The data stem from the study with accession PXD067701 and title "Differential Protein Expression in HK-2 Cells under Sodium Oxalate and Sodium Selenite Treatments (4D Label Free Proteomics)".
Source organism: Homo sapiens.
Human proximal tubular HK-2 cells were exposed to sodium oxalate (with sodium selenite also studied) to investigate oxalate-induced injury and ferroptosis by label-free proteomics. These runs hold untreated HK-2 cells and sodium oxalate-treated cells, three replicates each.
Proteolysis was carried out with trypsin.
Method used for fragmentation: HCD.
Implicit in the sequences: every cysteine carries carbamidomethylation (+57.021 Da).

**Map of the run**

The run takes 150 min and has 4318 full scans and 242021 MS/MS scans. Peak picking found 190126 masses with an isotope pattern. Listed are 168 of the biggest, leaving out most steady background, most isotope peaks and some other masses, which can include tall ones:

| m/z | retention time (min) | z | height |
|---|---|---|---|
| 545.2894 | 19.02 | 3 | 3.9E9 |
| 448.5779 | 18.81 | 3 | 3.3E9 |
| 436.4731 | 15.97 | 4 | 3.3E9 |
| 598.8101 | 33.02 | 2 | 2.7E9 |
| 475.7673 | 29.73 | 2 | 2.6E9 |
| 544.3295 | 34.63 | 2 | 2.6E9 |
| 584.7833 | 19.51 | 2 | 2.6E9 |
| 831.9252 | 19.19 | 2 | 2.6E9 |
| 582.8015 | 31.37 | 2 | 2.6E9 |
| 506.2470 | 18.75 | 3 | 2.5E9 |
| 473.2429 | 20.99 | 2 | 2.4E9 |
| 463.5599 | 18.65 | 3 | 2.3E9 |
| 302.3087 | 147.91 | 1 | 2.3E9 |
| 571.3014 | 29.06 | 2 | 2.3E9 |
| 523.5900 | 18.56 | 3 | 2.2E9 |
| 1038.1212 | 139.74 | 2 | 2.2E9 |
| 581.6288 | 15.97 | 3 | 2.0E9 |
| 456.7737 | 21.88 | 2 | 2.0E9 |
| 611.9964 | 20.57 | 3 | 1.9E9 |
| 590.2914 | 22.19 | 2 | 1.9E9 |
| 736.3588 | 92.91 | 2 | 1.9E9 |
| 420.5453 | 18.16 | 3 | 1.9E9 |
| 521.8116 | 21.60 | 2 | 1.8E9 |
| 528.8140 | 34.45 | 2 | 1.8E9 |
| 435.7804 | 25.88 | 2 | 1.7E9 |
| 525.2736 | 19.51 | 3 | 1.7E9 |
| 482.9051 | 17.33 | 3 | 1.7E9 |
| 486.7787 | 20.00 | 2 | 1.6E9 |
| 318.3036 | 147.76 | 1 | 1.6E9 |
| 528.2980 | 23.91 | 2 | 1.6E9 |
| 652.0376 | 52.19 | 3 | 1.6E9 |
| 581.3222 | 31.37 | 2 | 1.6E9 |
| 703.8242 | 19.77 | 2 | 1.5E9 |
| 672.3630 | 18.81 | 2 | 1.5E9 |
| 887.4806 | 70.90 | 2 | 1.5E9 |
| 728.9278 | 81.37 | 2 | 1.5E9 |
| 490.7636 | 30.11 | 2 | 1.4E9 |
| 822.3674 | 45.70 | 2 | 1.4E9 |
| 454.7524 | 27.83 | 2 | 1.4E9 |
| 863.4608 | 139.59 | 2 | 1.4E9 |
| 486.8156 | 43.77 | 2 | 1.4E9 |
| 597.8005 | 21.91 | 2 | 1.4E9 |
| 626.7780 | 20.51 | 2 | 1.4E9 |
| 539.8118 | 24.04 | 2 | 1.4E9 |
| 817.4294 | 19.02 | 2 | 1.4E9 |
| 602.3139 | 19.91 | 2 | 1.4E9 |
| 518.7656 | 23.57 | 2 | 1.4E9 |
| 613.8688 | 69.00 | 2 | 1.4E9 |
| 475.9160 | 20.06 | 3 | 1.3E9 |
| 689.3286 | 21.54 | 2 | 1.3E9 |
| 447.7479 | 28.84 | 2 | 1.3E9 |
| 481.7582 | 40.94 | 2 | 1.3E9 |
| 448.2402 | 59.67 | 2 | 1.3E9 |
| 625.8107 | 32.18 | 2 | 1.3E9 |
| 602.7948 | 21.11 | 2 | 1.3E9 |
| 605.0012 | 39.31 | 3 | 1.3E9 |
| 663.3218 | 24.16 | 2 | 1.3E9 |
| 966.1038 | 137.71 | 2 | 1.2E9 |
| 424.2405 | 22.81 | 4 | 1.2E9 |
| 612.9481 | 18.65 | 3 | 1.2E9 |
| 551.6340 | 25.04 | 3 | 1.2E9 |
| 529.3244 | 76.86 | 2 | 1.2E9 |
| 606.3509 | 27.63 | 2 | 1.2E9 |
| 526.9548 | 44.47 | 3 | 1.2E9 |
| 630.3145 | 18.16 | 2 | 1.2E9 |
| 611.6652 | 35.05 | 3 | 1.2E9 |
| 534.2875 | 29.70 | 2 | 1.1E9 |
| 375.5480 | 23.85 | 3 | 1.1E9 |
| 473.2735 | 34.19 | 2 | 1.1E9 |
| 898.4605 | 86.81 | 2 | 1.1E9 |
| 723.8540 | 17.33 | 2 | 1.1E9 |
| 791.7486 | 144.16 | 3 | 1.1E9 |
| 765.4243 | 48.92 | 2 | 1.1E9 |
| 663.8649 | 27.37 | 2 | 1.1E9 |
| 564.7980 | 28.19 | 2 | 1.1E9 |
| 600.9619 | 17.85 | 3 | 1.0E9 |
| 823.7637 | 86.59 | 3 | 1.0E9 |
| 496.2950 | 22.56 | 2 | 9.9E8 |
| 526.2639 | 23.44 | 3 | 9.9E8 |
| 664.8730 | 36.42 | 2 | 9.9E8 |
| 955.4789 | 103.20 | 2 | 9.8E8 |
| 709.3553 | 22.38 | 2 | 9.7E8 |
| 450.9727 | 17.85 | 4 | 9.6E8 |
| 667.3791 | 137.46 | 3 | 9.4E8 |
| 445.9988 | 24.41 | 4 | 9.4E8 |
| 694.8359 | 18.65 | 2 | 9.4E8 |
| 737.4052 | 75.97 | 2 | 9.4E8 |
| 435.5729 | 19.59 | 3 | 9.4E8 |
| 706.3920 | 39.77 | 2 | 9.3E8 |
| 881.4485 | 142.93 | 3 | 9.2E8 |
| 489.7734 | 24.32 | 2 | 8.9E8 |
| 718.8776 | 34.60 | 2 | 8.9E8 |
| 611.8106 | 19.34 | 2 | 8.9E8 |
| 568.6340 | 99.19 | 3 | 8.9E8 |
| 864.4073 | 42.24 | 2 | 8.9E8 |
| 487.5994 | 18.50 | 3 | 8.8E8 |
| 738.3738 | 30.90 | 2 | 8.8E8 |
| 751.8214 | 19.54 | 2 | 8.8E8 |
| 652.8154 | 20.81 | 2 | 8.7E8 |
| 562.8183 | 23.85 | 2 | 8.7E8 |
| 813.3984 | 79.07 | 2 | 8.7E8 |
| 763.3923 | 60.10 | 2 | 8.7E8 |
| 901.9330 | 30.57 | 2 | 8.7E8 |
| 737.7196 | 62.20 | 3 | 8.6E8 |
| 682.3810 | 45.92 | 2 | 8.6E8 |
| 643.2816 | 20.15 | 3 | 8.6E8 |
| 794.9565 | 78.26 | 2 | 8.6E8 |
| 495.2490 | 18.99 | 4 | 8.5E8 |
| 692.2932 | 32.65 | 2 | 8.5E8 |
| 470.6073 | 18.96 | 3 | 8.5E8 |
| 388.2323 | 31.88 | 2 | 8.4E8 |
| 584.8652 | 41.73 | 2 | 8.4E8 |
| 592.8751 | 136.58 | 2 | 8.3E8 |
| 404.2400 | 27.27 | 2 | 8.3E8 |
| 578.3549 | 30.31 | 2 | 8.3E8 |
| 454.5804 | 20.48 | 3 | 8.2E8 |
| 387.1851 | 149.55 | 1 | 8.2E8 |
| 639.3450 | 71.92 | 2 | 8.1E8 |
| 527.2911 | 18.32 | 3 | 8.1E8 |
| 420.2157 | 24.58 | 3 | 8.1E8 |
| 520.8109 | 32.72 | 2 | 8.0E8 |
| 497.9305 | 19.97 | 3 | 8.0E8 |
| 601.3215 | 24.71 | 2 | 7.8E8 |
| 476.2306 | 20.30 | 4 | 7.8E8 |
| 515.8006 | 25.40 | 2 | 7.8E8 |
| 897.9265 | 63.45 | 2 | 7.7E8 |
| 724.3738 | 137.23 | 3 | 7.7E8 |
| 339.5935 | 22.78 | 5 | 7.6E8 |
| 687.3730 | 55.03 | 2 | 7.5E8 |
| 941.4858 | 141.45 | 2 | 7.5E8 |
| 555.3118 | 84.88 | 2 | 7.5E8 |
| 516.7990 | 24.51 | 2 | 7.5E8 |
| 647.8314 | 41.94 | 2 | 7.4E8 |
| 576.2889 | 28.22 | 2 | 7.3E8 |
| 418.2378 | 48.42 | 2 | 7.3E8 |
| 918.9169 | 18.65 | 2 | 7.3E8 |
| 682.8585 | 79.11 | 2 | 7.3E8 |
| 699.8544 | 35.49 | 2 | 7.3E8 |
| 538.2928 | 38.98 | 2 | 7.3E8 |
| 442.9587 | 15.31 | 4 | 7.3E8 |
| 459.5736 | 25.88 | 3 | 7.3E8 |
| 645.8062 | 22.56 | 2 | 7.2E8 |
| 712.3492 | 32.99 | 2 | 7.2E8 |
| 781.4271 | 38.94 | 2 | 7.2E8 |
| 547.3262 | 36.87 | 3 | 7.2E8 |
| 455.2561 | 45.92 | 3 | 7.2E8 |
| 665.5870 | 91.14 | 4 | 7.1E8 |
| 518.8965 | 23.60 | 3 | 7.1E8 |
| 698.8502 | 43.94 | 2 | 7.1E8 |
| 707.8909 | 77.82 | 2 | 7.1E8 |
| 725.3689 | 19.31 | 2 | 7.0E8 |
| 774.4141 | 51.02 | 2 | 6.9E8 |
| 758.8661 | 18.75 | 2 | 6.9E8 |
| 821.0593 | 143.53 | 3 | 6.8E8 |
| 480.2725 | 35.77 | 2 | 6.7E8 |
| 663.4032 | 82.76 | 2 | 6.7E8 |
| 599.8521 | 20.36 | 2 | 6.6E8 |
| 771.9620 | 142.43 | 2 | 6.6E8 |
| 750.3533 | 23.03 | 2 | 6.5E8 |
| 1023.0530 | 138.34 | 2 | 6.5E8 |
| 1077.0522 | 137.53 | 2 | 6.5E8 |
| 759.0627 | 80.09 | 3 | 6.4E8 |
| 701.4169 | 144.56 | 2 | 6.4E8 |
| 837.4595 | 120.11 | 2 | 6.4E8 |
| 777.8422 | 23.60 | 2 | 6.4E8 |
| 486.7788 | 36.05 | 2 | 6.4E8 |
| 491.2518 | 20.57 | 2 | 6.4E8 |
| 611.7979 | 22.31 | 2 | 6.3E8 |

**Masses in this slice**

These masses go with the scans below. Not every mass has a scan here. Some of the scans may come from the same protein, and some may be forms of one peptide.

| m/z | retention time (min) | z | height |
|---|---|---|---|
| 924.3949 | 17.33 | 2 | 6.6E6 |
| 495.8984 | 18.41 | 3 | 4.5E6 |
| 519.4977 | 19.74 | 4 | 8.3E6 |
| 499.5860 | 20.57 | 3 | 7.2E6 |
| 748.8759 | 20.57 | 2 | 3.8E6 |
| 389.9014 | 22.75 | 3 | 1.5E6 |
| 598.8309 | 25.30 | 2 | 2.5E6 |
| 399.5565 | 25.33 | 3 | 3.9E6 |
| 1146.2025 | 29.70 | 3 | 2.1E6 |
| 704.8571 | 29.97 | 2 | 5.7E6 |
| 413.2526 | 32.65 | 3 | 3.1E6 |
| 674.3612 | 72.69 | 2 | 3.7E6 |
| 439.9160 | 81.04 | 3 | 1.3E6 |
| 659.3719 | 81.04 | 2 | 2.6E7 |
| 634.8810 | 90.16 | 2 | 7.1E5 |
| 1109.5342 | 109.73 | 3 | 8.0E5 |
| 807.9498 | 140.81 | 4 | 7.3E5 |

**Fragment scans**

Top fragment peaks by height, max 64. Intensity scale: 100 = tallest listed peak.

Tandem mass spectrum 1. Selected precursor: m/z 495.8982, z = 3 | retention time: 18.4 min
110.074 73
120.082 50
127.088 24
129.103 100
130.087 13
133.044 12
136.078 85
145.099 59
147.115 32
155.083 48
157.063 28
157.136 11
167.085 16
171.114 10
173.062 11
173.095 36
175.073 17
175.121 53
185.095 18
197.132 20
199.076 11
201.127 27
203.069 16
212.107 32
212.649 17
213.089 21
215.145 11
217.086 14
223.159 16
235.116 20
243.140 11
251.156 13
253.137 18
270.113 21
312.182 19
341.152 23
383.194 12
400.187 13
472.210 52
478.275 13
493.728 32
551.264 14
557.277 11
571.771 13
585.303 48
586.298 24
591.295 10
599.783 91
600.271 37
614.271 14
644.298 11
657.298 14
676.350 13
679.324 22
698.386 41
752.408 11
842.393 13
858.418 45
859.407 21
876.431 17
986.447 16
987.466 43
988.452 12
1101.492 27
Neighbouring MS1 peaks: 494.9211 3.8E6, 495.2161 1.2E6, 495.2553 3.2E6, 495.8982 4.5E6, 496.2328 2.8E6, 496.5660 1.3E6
Best hit: ATDPNECIICHR (confidence 99%)
From: Sal-like protein 1 (SALL1, Q9NSC2)
Matched peaks: 110.074 is imm(H), 133.044 is imm(C(cam)), 145.099 is a2, 155.083 is b2-H2O, 173.095 is b2, 175.121 is y1, 270.113 is b3-H2O, 312.182 is y2, 341.152 is int. PNE, 472.210 is y3, 551.264 is y8^2+, 585.303 is y4, 599.783 is y9^2+, 614.271 is int. PNECI, 657.298 is y10^2+, 698.386 is y5, 858.418 is y6, 987.466 is y7, 1101.492 is y8

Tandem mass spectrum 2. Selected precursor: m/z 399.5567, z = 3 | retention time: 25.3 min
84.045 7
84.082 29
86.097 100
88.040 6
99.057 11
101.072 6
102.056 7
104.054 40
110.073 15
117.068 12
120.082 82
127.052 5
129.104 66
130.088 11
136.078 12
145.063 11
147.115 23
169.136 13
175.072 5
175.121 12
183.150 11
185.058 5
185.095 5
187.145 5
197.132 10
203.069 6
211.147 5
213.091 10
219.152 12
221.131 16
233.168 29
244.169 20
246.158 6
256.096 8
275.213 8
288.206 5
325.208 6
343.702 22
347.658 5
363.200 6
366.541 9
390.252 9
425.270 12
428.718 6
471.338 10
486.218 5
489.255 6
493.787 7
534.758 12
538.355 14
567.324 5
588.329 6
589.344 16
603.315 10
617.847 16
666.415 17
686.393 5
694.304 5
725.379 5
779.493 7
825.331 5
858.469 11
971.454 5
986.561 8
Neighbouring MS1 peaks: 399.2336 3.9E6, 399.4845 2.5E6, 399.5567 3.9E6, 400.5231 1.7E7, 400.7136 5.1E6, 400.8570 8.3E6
Best hit: GSDSALQIHLR (confidence 95%)
From: Sal-like protein 1 (SALL1, Q9NSC2) (or a close relative)
Matched peaks: 84.045 is imm(Q-NH3), 86.097 is imm(L/I), 88.040 is imm(D), 101.072 is imm(Q), 110.073 is imm(H), 117.068 is a2, 127.052 is b2-H2O, 145.063 is b2, 175.121 is y1, 288.206 is y2, 390.252 is y6^2+, 425.270 is y3, 538.355 is y4, 666.415 is y5, 779.493 is y6

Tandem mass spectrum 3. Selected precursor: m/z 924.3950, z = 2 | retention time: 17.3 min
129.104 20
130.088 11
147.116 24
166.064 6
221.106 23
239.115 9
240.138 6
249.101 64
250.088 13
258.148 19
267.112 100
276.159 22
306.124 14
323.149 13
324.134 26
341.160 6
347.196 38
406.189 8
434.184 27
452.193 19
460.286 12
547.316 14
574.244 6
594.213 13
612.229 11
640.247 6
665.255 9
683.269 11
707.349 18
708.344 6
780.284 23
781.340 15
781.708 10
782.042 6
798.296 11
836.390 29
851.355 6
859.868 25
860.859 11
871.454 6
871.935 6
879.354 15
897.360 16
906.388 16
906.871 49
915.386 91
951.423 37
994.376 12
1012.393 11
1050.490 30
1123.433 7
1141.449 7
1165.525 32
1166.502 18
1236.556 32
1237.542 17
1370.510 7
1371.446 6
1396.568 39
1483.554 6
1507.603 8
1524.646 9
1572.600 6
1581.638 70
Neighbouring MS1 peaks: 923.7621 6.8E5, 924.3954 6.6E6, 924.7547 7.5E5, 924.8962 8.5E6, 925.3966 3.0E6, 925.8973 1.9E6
Best hit: EHGQCADVDECSLAEK (confidence 99%)
From: Protein disulfide isomerase CRELD2 (CRELD2, Q6UXH1)
Matched peaks: 129.104 is y1-H2O, 130.088 is y1-NH3, 147.116 is y1, 239.115 is a2, 249.101 is b2-H2O, 258.148 is y2-H2O, 267.112 is b2, 276.159 is y2, 306.124 is b3-H2O, 323.149 is int. HGQ, 324.134 is b3, 347.196 is y3, 434.184 is b4-H2O, 452.193 is b4, 460.286 is y4, 547.316 is y5, 594.213 is b5-H2O, 612.229 is b5, 665.255 is b6-H2O, 683.269 is b6, 707.349 is y6, 780.284 is b7-H2O, 798.296 is b7, 836.390 is y7, 851.355 is y15-NH3^2+, 859.868 is y15^2+, 879.354 is b8-H2O, 897.360 is b8, 915.386 is parent-H2O^2+, 951.423 is y8, 994.376 is b9-H2O, 1012.393 is b9, 1050.490 is y9, 1123.433 is b10-H2O, 1141.449 is b10, 1165.525 is y10, 1236.556 is y11, 1370.510 is b12-H2O, 1396.568 is y12, 1483.554 is b13-H2O, 1507.603 is y13-NH3, 1524.646 is y13, 1572.600 is b14

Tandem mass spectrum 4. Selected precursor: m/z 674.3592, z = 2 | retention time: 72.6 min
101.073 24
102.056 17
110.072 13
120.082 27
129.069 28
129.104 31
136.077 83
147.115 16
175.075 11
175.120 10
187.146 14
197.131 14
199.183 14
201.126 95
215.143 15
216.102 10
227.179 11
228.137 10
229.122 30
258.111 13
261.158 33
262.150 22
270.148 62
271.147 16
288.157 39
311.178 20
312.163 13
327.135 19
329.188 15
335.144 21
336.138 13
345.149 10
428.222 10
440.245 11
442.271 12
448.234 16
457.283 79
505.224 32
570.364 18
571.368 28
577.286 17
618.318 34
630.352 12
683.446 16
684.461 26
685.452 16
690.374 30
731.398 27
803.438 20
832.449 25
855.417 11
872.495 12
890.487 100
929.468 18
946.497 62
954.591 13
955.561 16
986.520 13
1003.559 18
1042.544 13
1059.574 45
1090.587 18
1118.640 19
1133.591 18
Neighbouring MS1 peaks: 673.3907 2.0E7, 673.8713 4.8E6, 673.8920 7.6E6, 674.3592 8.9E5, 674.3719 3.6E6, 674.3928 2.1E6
Best hit: GAESISLLELCR (confidence 99%)
From: Double-strand-break repair protein rad21 homolog (RAD21, O60216)
Matched peaks: 101.073 is a2, 102.056 is imm(E), 175.120 is y1, 258.111 is b3, 288.157 is int. SIS, 327.135 is b4-H2O, 335.144 is y2, 448.234 is y3, 577.286 is y4, 690.374 is y5, 803.438 is y6, 890.487 is y7, 986.520 is y8-NH3, 1003.559 is y8, 1090.587 is y9

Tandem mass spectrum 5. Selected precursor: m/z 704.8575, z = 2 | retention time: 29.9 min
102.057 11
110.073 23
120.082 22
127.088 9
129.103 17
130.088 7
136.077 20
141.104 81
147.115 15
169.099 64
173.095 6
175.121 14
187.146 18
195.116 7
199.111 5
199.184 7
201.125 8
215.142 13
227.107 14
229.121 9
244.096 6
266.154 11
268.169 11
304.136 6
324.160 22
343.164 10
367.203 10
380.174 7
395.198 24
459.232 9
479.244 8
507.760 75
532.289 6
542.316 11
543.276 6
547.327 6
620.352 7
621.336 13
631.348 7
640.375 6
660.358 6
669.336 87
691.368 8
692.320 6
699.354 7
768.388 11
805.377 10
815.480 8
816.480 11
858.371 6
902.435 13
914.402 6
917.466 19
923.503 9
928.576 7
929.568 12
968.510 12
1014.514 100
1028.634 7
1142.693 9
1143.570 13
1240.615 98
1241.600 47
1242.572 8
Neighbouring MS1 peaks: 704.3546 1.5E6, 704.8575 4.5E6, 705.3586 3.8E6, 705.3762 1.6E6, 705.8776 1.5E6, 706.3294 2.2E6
Best hit: APPEPPESWSGVR (confidence 99%)
From: Cocaine esterase (CES2, O00748)
Matched peaks: 102.057 is imm(E), 141.104 is a2, 169.099 is b2, 175.121 is y1, 195.116 is int. PP, 199.111 is int. PE-CO, 227.107 is int. PE, 266.154 is b3, 324.160 is int. PPE, 367.203 is a4, 395.198 is b4, 459.232 is y8^2+, 507.760 is y9^2+, 669.336 is y12^2+, 691.368 is y6, 805.377 is b8, 917.466 is y8, 1014.514 is y9, 1143.570 is y10, 1240.615 is y11

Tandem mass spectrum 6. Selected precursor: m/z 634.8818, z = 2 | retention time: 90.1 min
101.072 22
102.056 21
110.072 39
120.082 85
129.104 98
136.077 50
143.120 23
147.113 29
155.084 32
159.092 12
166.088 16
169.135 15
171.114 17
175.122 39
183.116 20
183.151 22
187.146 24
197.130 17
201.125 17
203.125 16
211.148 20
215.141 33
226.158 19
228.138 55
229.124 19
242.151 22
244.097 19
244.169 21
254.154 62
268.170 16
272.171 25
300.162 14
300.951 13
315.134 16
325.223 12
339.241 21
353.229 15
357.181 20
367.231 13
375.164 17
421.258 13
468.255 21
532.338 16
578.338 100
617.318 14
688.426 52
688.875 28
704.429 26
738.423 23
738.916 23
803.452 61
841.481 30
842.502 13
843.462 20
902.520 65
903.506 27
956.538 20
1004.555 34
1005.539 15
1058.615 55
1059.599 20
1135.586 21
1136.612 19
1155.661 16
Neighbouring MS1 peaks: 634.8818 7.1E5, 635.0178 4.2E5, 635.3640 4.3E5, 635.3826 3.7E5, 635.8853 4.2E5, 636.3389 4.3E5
Best hit: IPGVVDGVFLPR (confidence 99%)
From: Cocaine esterase (CES2, O00748)
Matched peaks: 120.082 is imm(F), 175.122 is y1, 183.151 is a2, 211.148 is b2, 254.154 is int. PGV, 268.170 is b3, 272.171 is y2, 468.255 is int. PGVVD, 532.338 is y4, 578.338 is y11^2+, 688.426 is y6, 803.452 is y7, 902.520 is y8, 1058.615 is y10, 1155.661 is y11

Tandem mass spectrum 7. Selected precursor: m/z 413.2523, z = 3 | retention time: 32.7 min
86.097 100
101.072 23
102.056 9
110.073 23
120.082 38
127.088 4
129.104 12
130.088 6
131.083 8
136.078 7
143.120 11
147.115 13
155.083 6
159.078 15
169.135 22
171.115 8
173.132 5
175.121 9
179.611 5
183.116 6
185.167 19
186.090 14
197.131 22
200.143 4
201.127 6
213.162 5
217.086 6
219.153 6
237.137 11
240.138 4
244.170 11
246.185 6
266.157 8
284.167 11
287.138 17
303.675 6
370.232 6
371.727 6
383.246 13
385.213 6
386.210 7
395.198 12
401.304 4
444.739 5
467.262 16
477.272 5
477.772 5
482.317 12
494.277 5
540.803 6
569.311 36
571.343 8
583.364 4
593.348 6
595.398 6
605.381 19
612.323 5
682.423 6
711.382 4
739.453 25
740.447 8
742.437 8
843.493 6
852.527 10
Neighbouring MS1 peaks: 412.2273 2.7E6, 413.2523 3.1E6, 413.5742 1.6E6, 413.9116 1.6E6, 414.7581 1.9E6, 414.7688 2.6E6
Best hit: TGQVLGSLVHVK (confidence 99%)
From: Cocaine esterase (CES2, O00748)
Matched peaks: 86.097 is imm(L/I), 101.072 is imm(Q), 110.073 is imm(H), 129.104 is y1-H2O, 130.088 is y1-NH3, 131.083 is a2, 147.115 is y1, 159.078 is b2, 246.185 is y2, 287.138 is b3, 370.232 is y7^2+, 383.246 is y3, 386.210 is b4, 482.317 is y4, 595.398 is y5, 682.423 is y6, 739.453 is y7, 852.527 is y8

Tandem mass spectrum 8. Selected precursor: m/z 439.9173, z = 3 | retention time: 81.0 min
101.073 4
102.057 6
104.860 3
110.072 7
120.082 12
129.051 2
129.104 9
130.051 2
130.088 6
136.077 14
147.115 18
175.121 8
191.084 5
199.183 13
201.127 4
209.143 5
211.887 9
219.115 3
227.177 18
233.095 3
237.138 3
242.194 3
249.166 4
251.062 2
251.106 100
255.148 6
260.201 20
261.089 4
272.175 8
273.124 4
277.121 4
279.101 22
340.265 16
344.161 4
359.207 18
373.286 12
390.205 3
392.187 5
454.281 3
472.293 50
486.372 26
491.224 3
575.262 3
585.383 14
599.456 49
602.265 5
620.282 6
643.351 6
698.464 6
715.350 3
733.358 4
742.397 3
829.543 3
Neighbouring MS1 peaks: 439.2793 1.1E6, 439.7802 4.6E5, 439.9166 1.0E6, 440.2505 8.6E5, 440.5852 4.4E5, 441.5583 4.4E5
Best hit: SGQAFELILSPR (confidence 99%)
From: Stathmin (STMN1, P16949)
Matched peaks: 101.073 is imm(Q), 102.057 is imm(E), 120.082 is imm(F), 175.121 is y1, 255.148 is y2-NH3, 272.175 is y2, 273.124 is b3, 340.265 is int. LIL, 344.161 is b4, 359.207 is y3, 390.205 is int. FEL, 454.281 is y4-H2O, 472.293 is y4, 491.224 is b5, 585.383 is y5, 602.265 is b6-H2O, 620.282 is b6, 698.464 is y6, 715.350 is b7-H2O, 733.358 is b7

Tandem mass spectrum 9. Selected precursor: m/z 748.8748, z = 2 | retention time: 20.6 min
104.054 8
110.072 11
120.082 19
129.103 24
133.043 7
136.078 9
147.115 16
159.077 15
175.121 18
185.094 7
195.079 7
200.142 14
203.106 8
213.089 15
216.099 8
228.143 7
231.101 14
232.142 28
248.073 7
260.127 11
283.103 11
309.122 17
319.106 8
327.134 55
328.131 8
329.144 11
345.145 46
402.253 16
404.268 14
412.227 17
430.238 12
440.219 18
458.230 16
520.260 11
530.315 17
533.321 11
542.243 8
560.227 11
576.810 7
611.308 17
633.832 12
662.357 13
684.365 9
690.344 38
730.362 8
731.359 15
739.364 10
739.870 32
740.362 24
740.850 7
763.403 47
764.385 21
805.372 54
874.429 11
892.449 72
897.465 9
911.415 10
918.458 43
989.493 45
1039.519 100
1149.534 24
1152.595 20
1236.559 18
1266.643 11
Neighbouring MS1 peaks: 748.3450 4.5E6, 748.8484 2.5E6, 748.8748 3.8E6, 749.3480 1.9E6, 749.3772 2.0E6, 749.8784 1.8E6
Best hit: ETNLFETEETRK (confidence 99%)
From: Lysine--tRNA ligase (KARS1, Q15046)
Matched peaks: 120.082 is imm(F), 129.103 is y1-H2O, 147.115 is y1, 203.106 is a2, 213.089 is b2-H2O, 216.099 is int. TN, 231.101 is b2, 327.134 is b3-H2O, 345.145 is b3, 404.268 is y3, 430.238 is a4, 440.219 is b4-H2O, 458.230 is b4, 520.260 is y8^2+, 576.810 is y9^2+, 633.832 is y10^2+, 662.357 is y5, 739.870 is parent-H2O^2+, 740.362 is parent-NH3^2+, 763.403 is y6, 874.429 is y7-H2O, 892.449 is y7, 1039.519 is y8, 1152.595 is y9, 1266.643 is y10

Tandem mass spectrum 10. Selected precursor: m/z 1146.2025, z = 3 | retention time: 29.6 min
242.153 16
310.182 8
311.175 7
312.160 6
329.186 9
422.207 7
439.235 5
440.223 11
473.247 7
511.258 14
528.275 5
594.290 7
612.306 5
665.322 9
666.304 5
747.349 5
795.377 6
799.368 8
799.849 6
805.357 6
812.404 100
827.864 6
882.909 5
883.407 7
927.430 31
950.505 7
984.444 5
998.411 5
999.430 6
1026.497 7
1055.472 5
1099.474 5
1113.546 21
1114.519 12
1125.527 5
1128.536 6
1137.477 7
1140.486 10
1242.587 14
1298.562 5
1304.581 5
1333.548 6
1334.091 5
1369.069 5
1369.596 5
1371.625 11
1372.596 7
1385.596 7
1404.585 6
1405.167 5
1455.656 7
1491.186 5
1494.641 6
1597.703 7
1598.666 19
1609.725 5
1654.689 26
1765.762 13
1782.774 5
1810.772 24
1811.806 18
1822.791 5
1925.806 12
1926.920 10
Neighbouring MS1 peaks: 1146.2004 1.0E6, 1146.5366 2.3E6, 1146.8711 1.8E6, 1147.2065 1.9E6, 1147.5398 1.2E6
Best hit: QLSQATAAATNHTTDN[Deamidated]GVGPEEESVDPNQYYK (confidence 60%) or QLSQATAAATN[Deamidated]HTTDNGVGPEEESVDPNQYYK (confidence 15%)
Same sequence; the site is what is uncertain.
From: Lysine--tRNA ligase (KARS1, Q15046), if the peptide is right
Matched peaks under the best match: 242.153 is b2, 310.182 is y2, 311.175 is b3-H2O, 312.160 is b3-NH3, 329.186 is b3, 439.235 is b4-H2O, 440.223 is b4-NH3, 473.247 is y3, 511.258 is b5-NH3, 528.275 is b5, 612.306 is b6-NH3, 747.349 is b15-H2O^2+, 795.377 is y6-NH3, 799.368 is y13^2+, 805.357 is b16-NH3^2+, 812.404 is y6, 827.864 is y14^2+, 882.909 is b18-H2O^2+, 883.407 is b18-NH3^2+, 927.430 is y7, 1026.497 is y8, 1113.546 is y9, 1242.587 is y10, 1304.581 is b26-NH3^2+, 1371.625 is y11, 1597.703 is y13, 1609.725 is b16-NH3, 1822.791 is b19-NH3, 1925.806 is y17

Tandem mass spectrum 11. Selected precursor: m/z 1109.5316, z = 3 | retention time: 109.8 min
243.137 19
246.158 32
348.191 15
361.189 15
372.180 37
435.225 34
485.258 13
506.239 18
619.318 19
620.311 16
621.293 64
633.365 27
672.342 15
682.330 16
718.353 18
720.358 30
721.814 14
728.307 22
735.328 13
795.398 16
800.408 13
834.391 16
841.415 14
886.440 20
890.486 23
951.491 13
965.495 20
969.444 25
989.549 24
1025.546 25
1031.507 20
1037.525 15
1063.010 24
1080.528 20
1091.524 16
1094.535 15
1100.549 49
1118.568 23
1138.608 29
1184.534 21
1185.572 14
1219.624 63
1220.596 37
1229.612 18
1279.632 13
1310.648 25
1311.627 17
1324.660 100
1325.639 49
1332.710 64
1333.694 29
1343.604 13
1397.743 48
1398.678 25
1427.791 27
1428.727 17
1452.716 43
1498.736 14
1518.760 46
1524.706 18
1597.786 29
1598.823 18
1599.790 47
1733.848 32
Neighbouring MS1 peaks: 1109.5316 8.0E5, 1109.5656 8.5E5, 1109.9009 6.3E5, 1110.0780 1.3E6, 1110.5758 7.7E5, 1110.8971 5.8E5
Best hit: HLSDSVCAVCGQQIFVDVSEEGIIENTYR selected as M+1 (confidence 25%) or HLSDSVCAVCGQQ[Deamidated]IFVDVSEEGIIENTYR (confidence 20%) or HLSDSVCAVCGQ[Deamidated]QIFVDVSEEGIIENTYR (confidence 15%)
A deamidated peptide is hard to tell from a heavier isotope of the unmodified one.
From: E3 ubiquitin ligase RNF121 (RNF121, Q9H920), if the peptide is right
Matched peaks under the best match: 621.293 is b6-H2O, 721.814 is b13^2+, 795.398 is y6, 890.486 is y7-H2O, 965.495 is y8, 969.444 is b9, 1094.535 is y9, 1310.648 is y11, 1524.706 is y13

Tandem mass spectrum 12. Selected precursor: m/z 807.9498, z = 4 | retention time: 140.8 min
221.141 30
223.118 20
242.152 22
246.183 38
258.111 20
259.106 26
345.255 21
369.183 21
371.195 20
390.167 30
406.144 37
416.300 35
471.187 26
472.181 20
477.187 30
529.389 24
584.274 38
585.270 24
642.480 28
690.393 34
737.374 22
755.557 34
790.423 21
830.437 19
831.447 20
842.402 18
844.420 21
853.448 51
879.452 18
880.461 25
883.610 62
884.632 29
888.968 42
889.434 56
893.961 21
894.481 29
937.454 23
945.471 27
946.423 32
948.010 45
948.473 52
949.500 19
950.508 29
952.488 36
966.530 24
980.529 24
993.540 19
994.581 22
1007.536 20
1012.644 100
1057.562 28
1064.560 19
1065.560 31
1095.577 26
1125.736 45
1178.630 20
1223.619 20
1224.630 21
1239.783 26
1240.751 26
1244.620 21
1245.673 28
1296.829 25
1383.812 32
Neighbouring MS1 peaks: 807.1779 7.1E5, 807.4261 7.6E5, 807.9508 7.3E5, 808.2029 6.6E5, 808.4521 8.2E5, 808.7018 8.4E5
Best hit: GELSIIPYEITLLSPCLHMLPHLHFGLK (confidence 60%)
From: Lysine--tRNA ligase (KARS1, Q15046), if the peptide is right
Matched peaks: 369.183 is b4-H2O, 893.961 is y15^2+, 950.508 is y16^2+, 1057.562 is y18^2+, 1178.630 is y20^2+

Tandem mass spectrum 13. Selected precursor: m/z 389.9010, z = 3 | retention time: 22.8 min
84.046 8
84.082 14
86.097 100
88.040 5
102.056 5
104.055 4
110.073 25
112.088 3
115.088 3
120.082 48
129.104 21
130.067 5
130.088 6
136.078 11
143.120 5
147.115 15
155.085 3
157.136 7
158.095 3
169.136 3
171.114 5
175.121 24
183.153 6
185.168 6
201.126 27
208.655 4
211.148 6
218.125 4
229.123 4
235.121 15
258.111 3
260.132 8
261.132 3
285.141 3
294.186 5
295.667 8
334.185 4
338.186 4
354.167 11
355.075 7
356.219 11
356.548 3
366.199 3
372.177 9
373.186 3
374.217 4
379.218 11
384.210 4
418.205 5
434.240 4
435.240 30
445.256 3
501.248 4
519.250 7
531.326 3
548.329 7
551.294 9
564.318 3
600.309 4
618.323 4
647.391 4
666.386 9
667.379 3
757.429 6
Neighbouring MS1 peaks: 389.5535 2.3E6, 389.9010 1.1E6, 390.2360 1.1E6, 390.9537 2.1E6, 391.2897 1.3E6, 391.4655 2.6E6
Best hit: TPLVPEDLRK (confidence 45%)
From: Double-strand-break repair protein rad21 homolog (RAD21, O60216), if the peptide is right
Matched peaks: 84.046 is imm(E-H2O), 84.082 is imm(K-NH3), 86.097 is imm(L/I), 88.040 is imm(D), 102.056 is imm(E), 112.088 is imm(R-NH3), 129.104 is y1-H2O, 130.088 is y1-NH3, 147.115 is y1, 171.114 is a2, 208.655 is y3^2+, 294.186 is b3-H2O, 356.219 is y9^3+, 379.218 is y6^2+, 531.326 is y4, 757.429 is y6

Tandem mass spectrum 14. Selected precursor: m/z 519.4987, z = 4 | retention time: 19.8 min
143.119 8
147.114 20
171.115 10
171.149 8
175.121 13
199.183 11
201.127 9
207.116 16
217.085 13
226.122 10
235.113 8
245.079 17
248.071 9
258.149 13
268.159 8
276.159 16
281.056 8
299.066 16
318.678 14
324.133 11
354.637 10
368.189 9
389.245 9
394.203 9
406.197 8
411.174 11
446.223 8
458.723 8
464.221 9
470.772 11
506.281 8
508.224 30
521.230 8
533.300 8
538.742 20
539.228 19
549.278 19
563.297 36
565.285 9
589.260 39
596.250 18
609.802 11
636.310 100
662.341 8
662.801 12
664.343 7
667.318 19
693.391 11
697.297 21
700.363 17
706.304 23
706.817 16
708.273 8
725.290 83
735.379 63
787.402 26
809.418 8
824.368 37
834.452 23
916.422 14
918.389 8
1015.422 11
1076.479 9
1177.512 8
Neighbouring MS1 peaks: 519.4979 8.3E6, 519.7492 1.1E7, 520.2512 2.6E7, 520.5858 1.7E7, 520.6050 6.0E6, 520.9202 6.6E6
Best hit: TPQHTVSFTCESHGFSPR (confidence 99%)
From: Tyrosine-protein phosphatase non-receptor type substrate 1 (SIRPA, P78324) (or a close relative)
Matched peaks: 171.115 is a2, 175.121 is y1, 394.203 is y7^2+, 446.223 is b4-H2O, 458.723 is y8^2+, 464.221 is b4, 506.281 is y4, 538.742 is y9^2+, 563.297 is y5, 565.285 is b5, 589.260 is y10^2+, 662.801 is y11^2+, 664.343 is b6, 697.297 is y12-H2O^2+, 700.363 is y6, 706.304 is y12^2+, 787.402 is y7, 916.422 is y8, 1076.479 is y9, 1177.512 is y10

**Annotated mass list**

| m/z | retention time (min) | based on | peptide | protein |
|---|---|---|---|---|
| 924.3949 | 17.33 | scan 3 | EHGQCADVDECSLAEK | CRELD2 |
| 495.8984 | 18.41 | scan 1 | ATDPNECIICHR | SALL1 |
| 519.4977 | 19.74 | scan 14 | TPQHTVSFTCESHGFSPR | SIRPA (or a close relative) |
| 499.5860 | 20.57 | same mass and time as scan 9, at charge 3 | ETNLFETEETRK | KARS1 |
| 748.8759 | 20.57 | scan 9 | ETNLFETEETRK | KARS1 |
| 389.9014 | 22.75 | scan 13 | TPLVPEDLRK (only a guess) | RAD21, if the peptide is right |
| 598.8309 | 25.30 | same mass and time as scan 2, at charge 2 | GSDSALQIHLR | SALL1 (or a close relative) |
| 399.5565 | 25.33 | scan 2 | GSDSALQIHLR | SALL1 (or a close relative) |
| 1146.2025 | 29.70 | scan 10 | QLSQATAAATNHTTDN[Deamidated]GVGPEEESVDPNQYYK (uncertain) | KARS1, if the peptide is right |
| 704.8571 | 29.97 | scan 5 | APPEPPESWSGVR | CES2 |
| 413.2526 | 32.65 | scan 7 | TGQVLGSLVHVK | CES2 |
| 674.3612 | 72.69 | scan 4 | GAESISLLELCR | RAD21 |
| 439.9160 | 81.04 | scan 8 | SGQAFELILSPR | STMN1 |
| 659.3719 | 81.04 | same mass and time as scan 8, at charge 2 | SGQAFELILSPR | STMN1 |
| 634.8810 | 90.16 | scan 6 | IPGVVDGVFLPR | CES2 |
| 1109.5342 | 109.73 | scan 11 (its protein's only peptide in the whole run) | HLSDSVCAVCGQQIFVDVSEEGIIENTYR selected as M+1 (only a guess) | RNF121, if the peptide is right (rests on one peptide) |
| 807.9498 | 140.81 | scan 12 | GELSIIPYEITLLSPCLHMLPHLHFGLK (uncertain) | KARS1, if the peptide is right |

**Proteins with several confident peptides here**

- Scans 1 and 2: 2 peptides of Sal-like protein 1 (SALL1, Q9NSC2). These scans cover residues 459-469 and 702-713 of its 1324 residues. 1 of the peptides could also come from a close relative.
- Scans 5, 6 and 7: 3 peptides of Cocaine esterase (CES2, O00748). These scans cover residues 38-49, 74-86 and 310-321 of its 559 residues.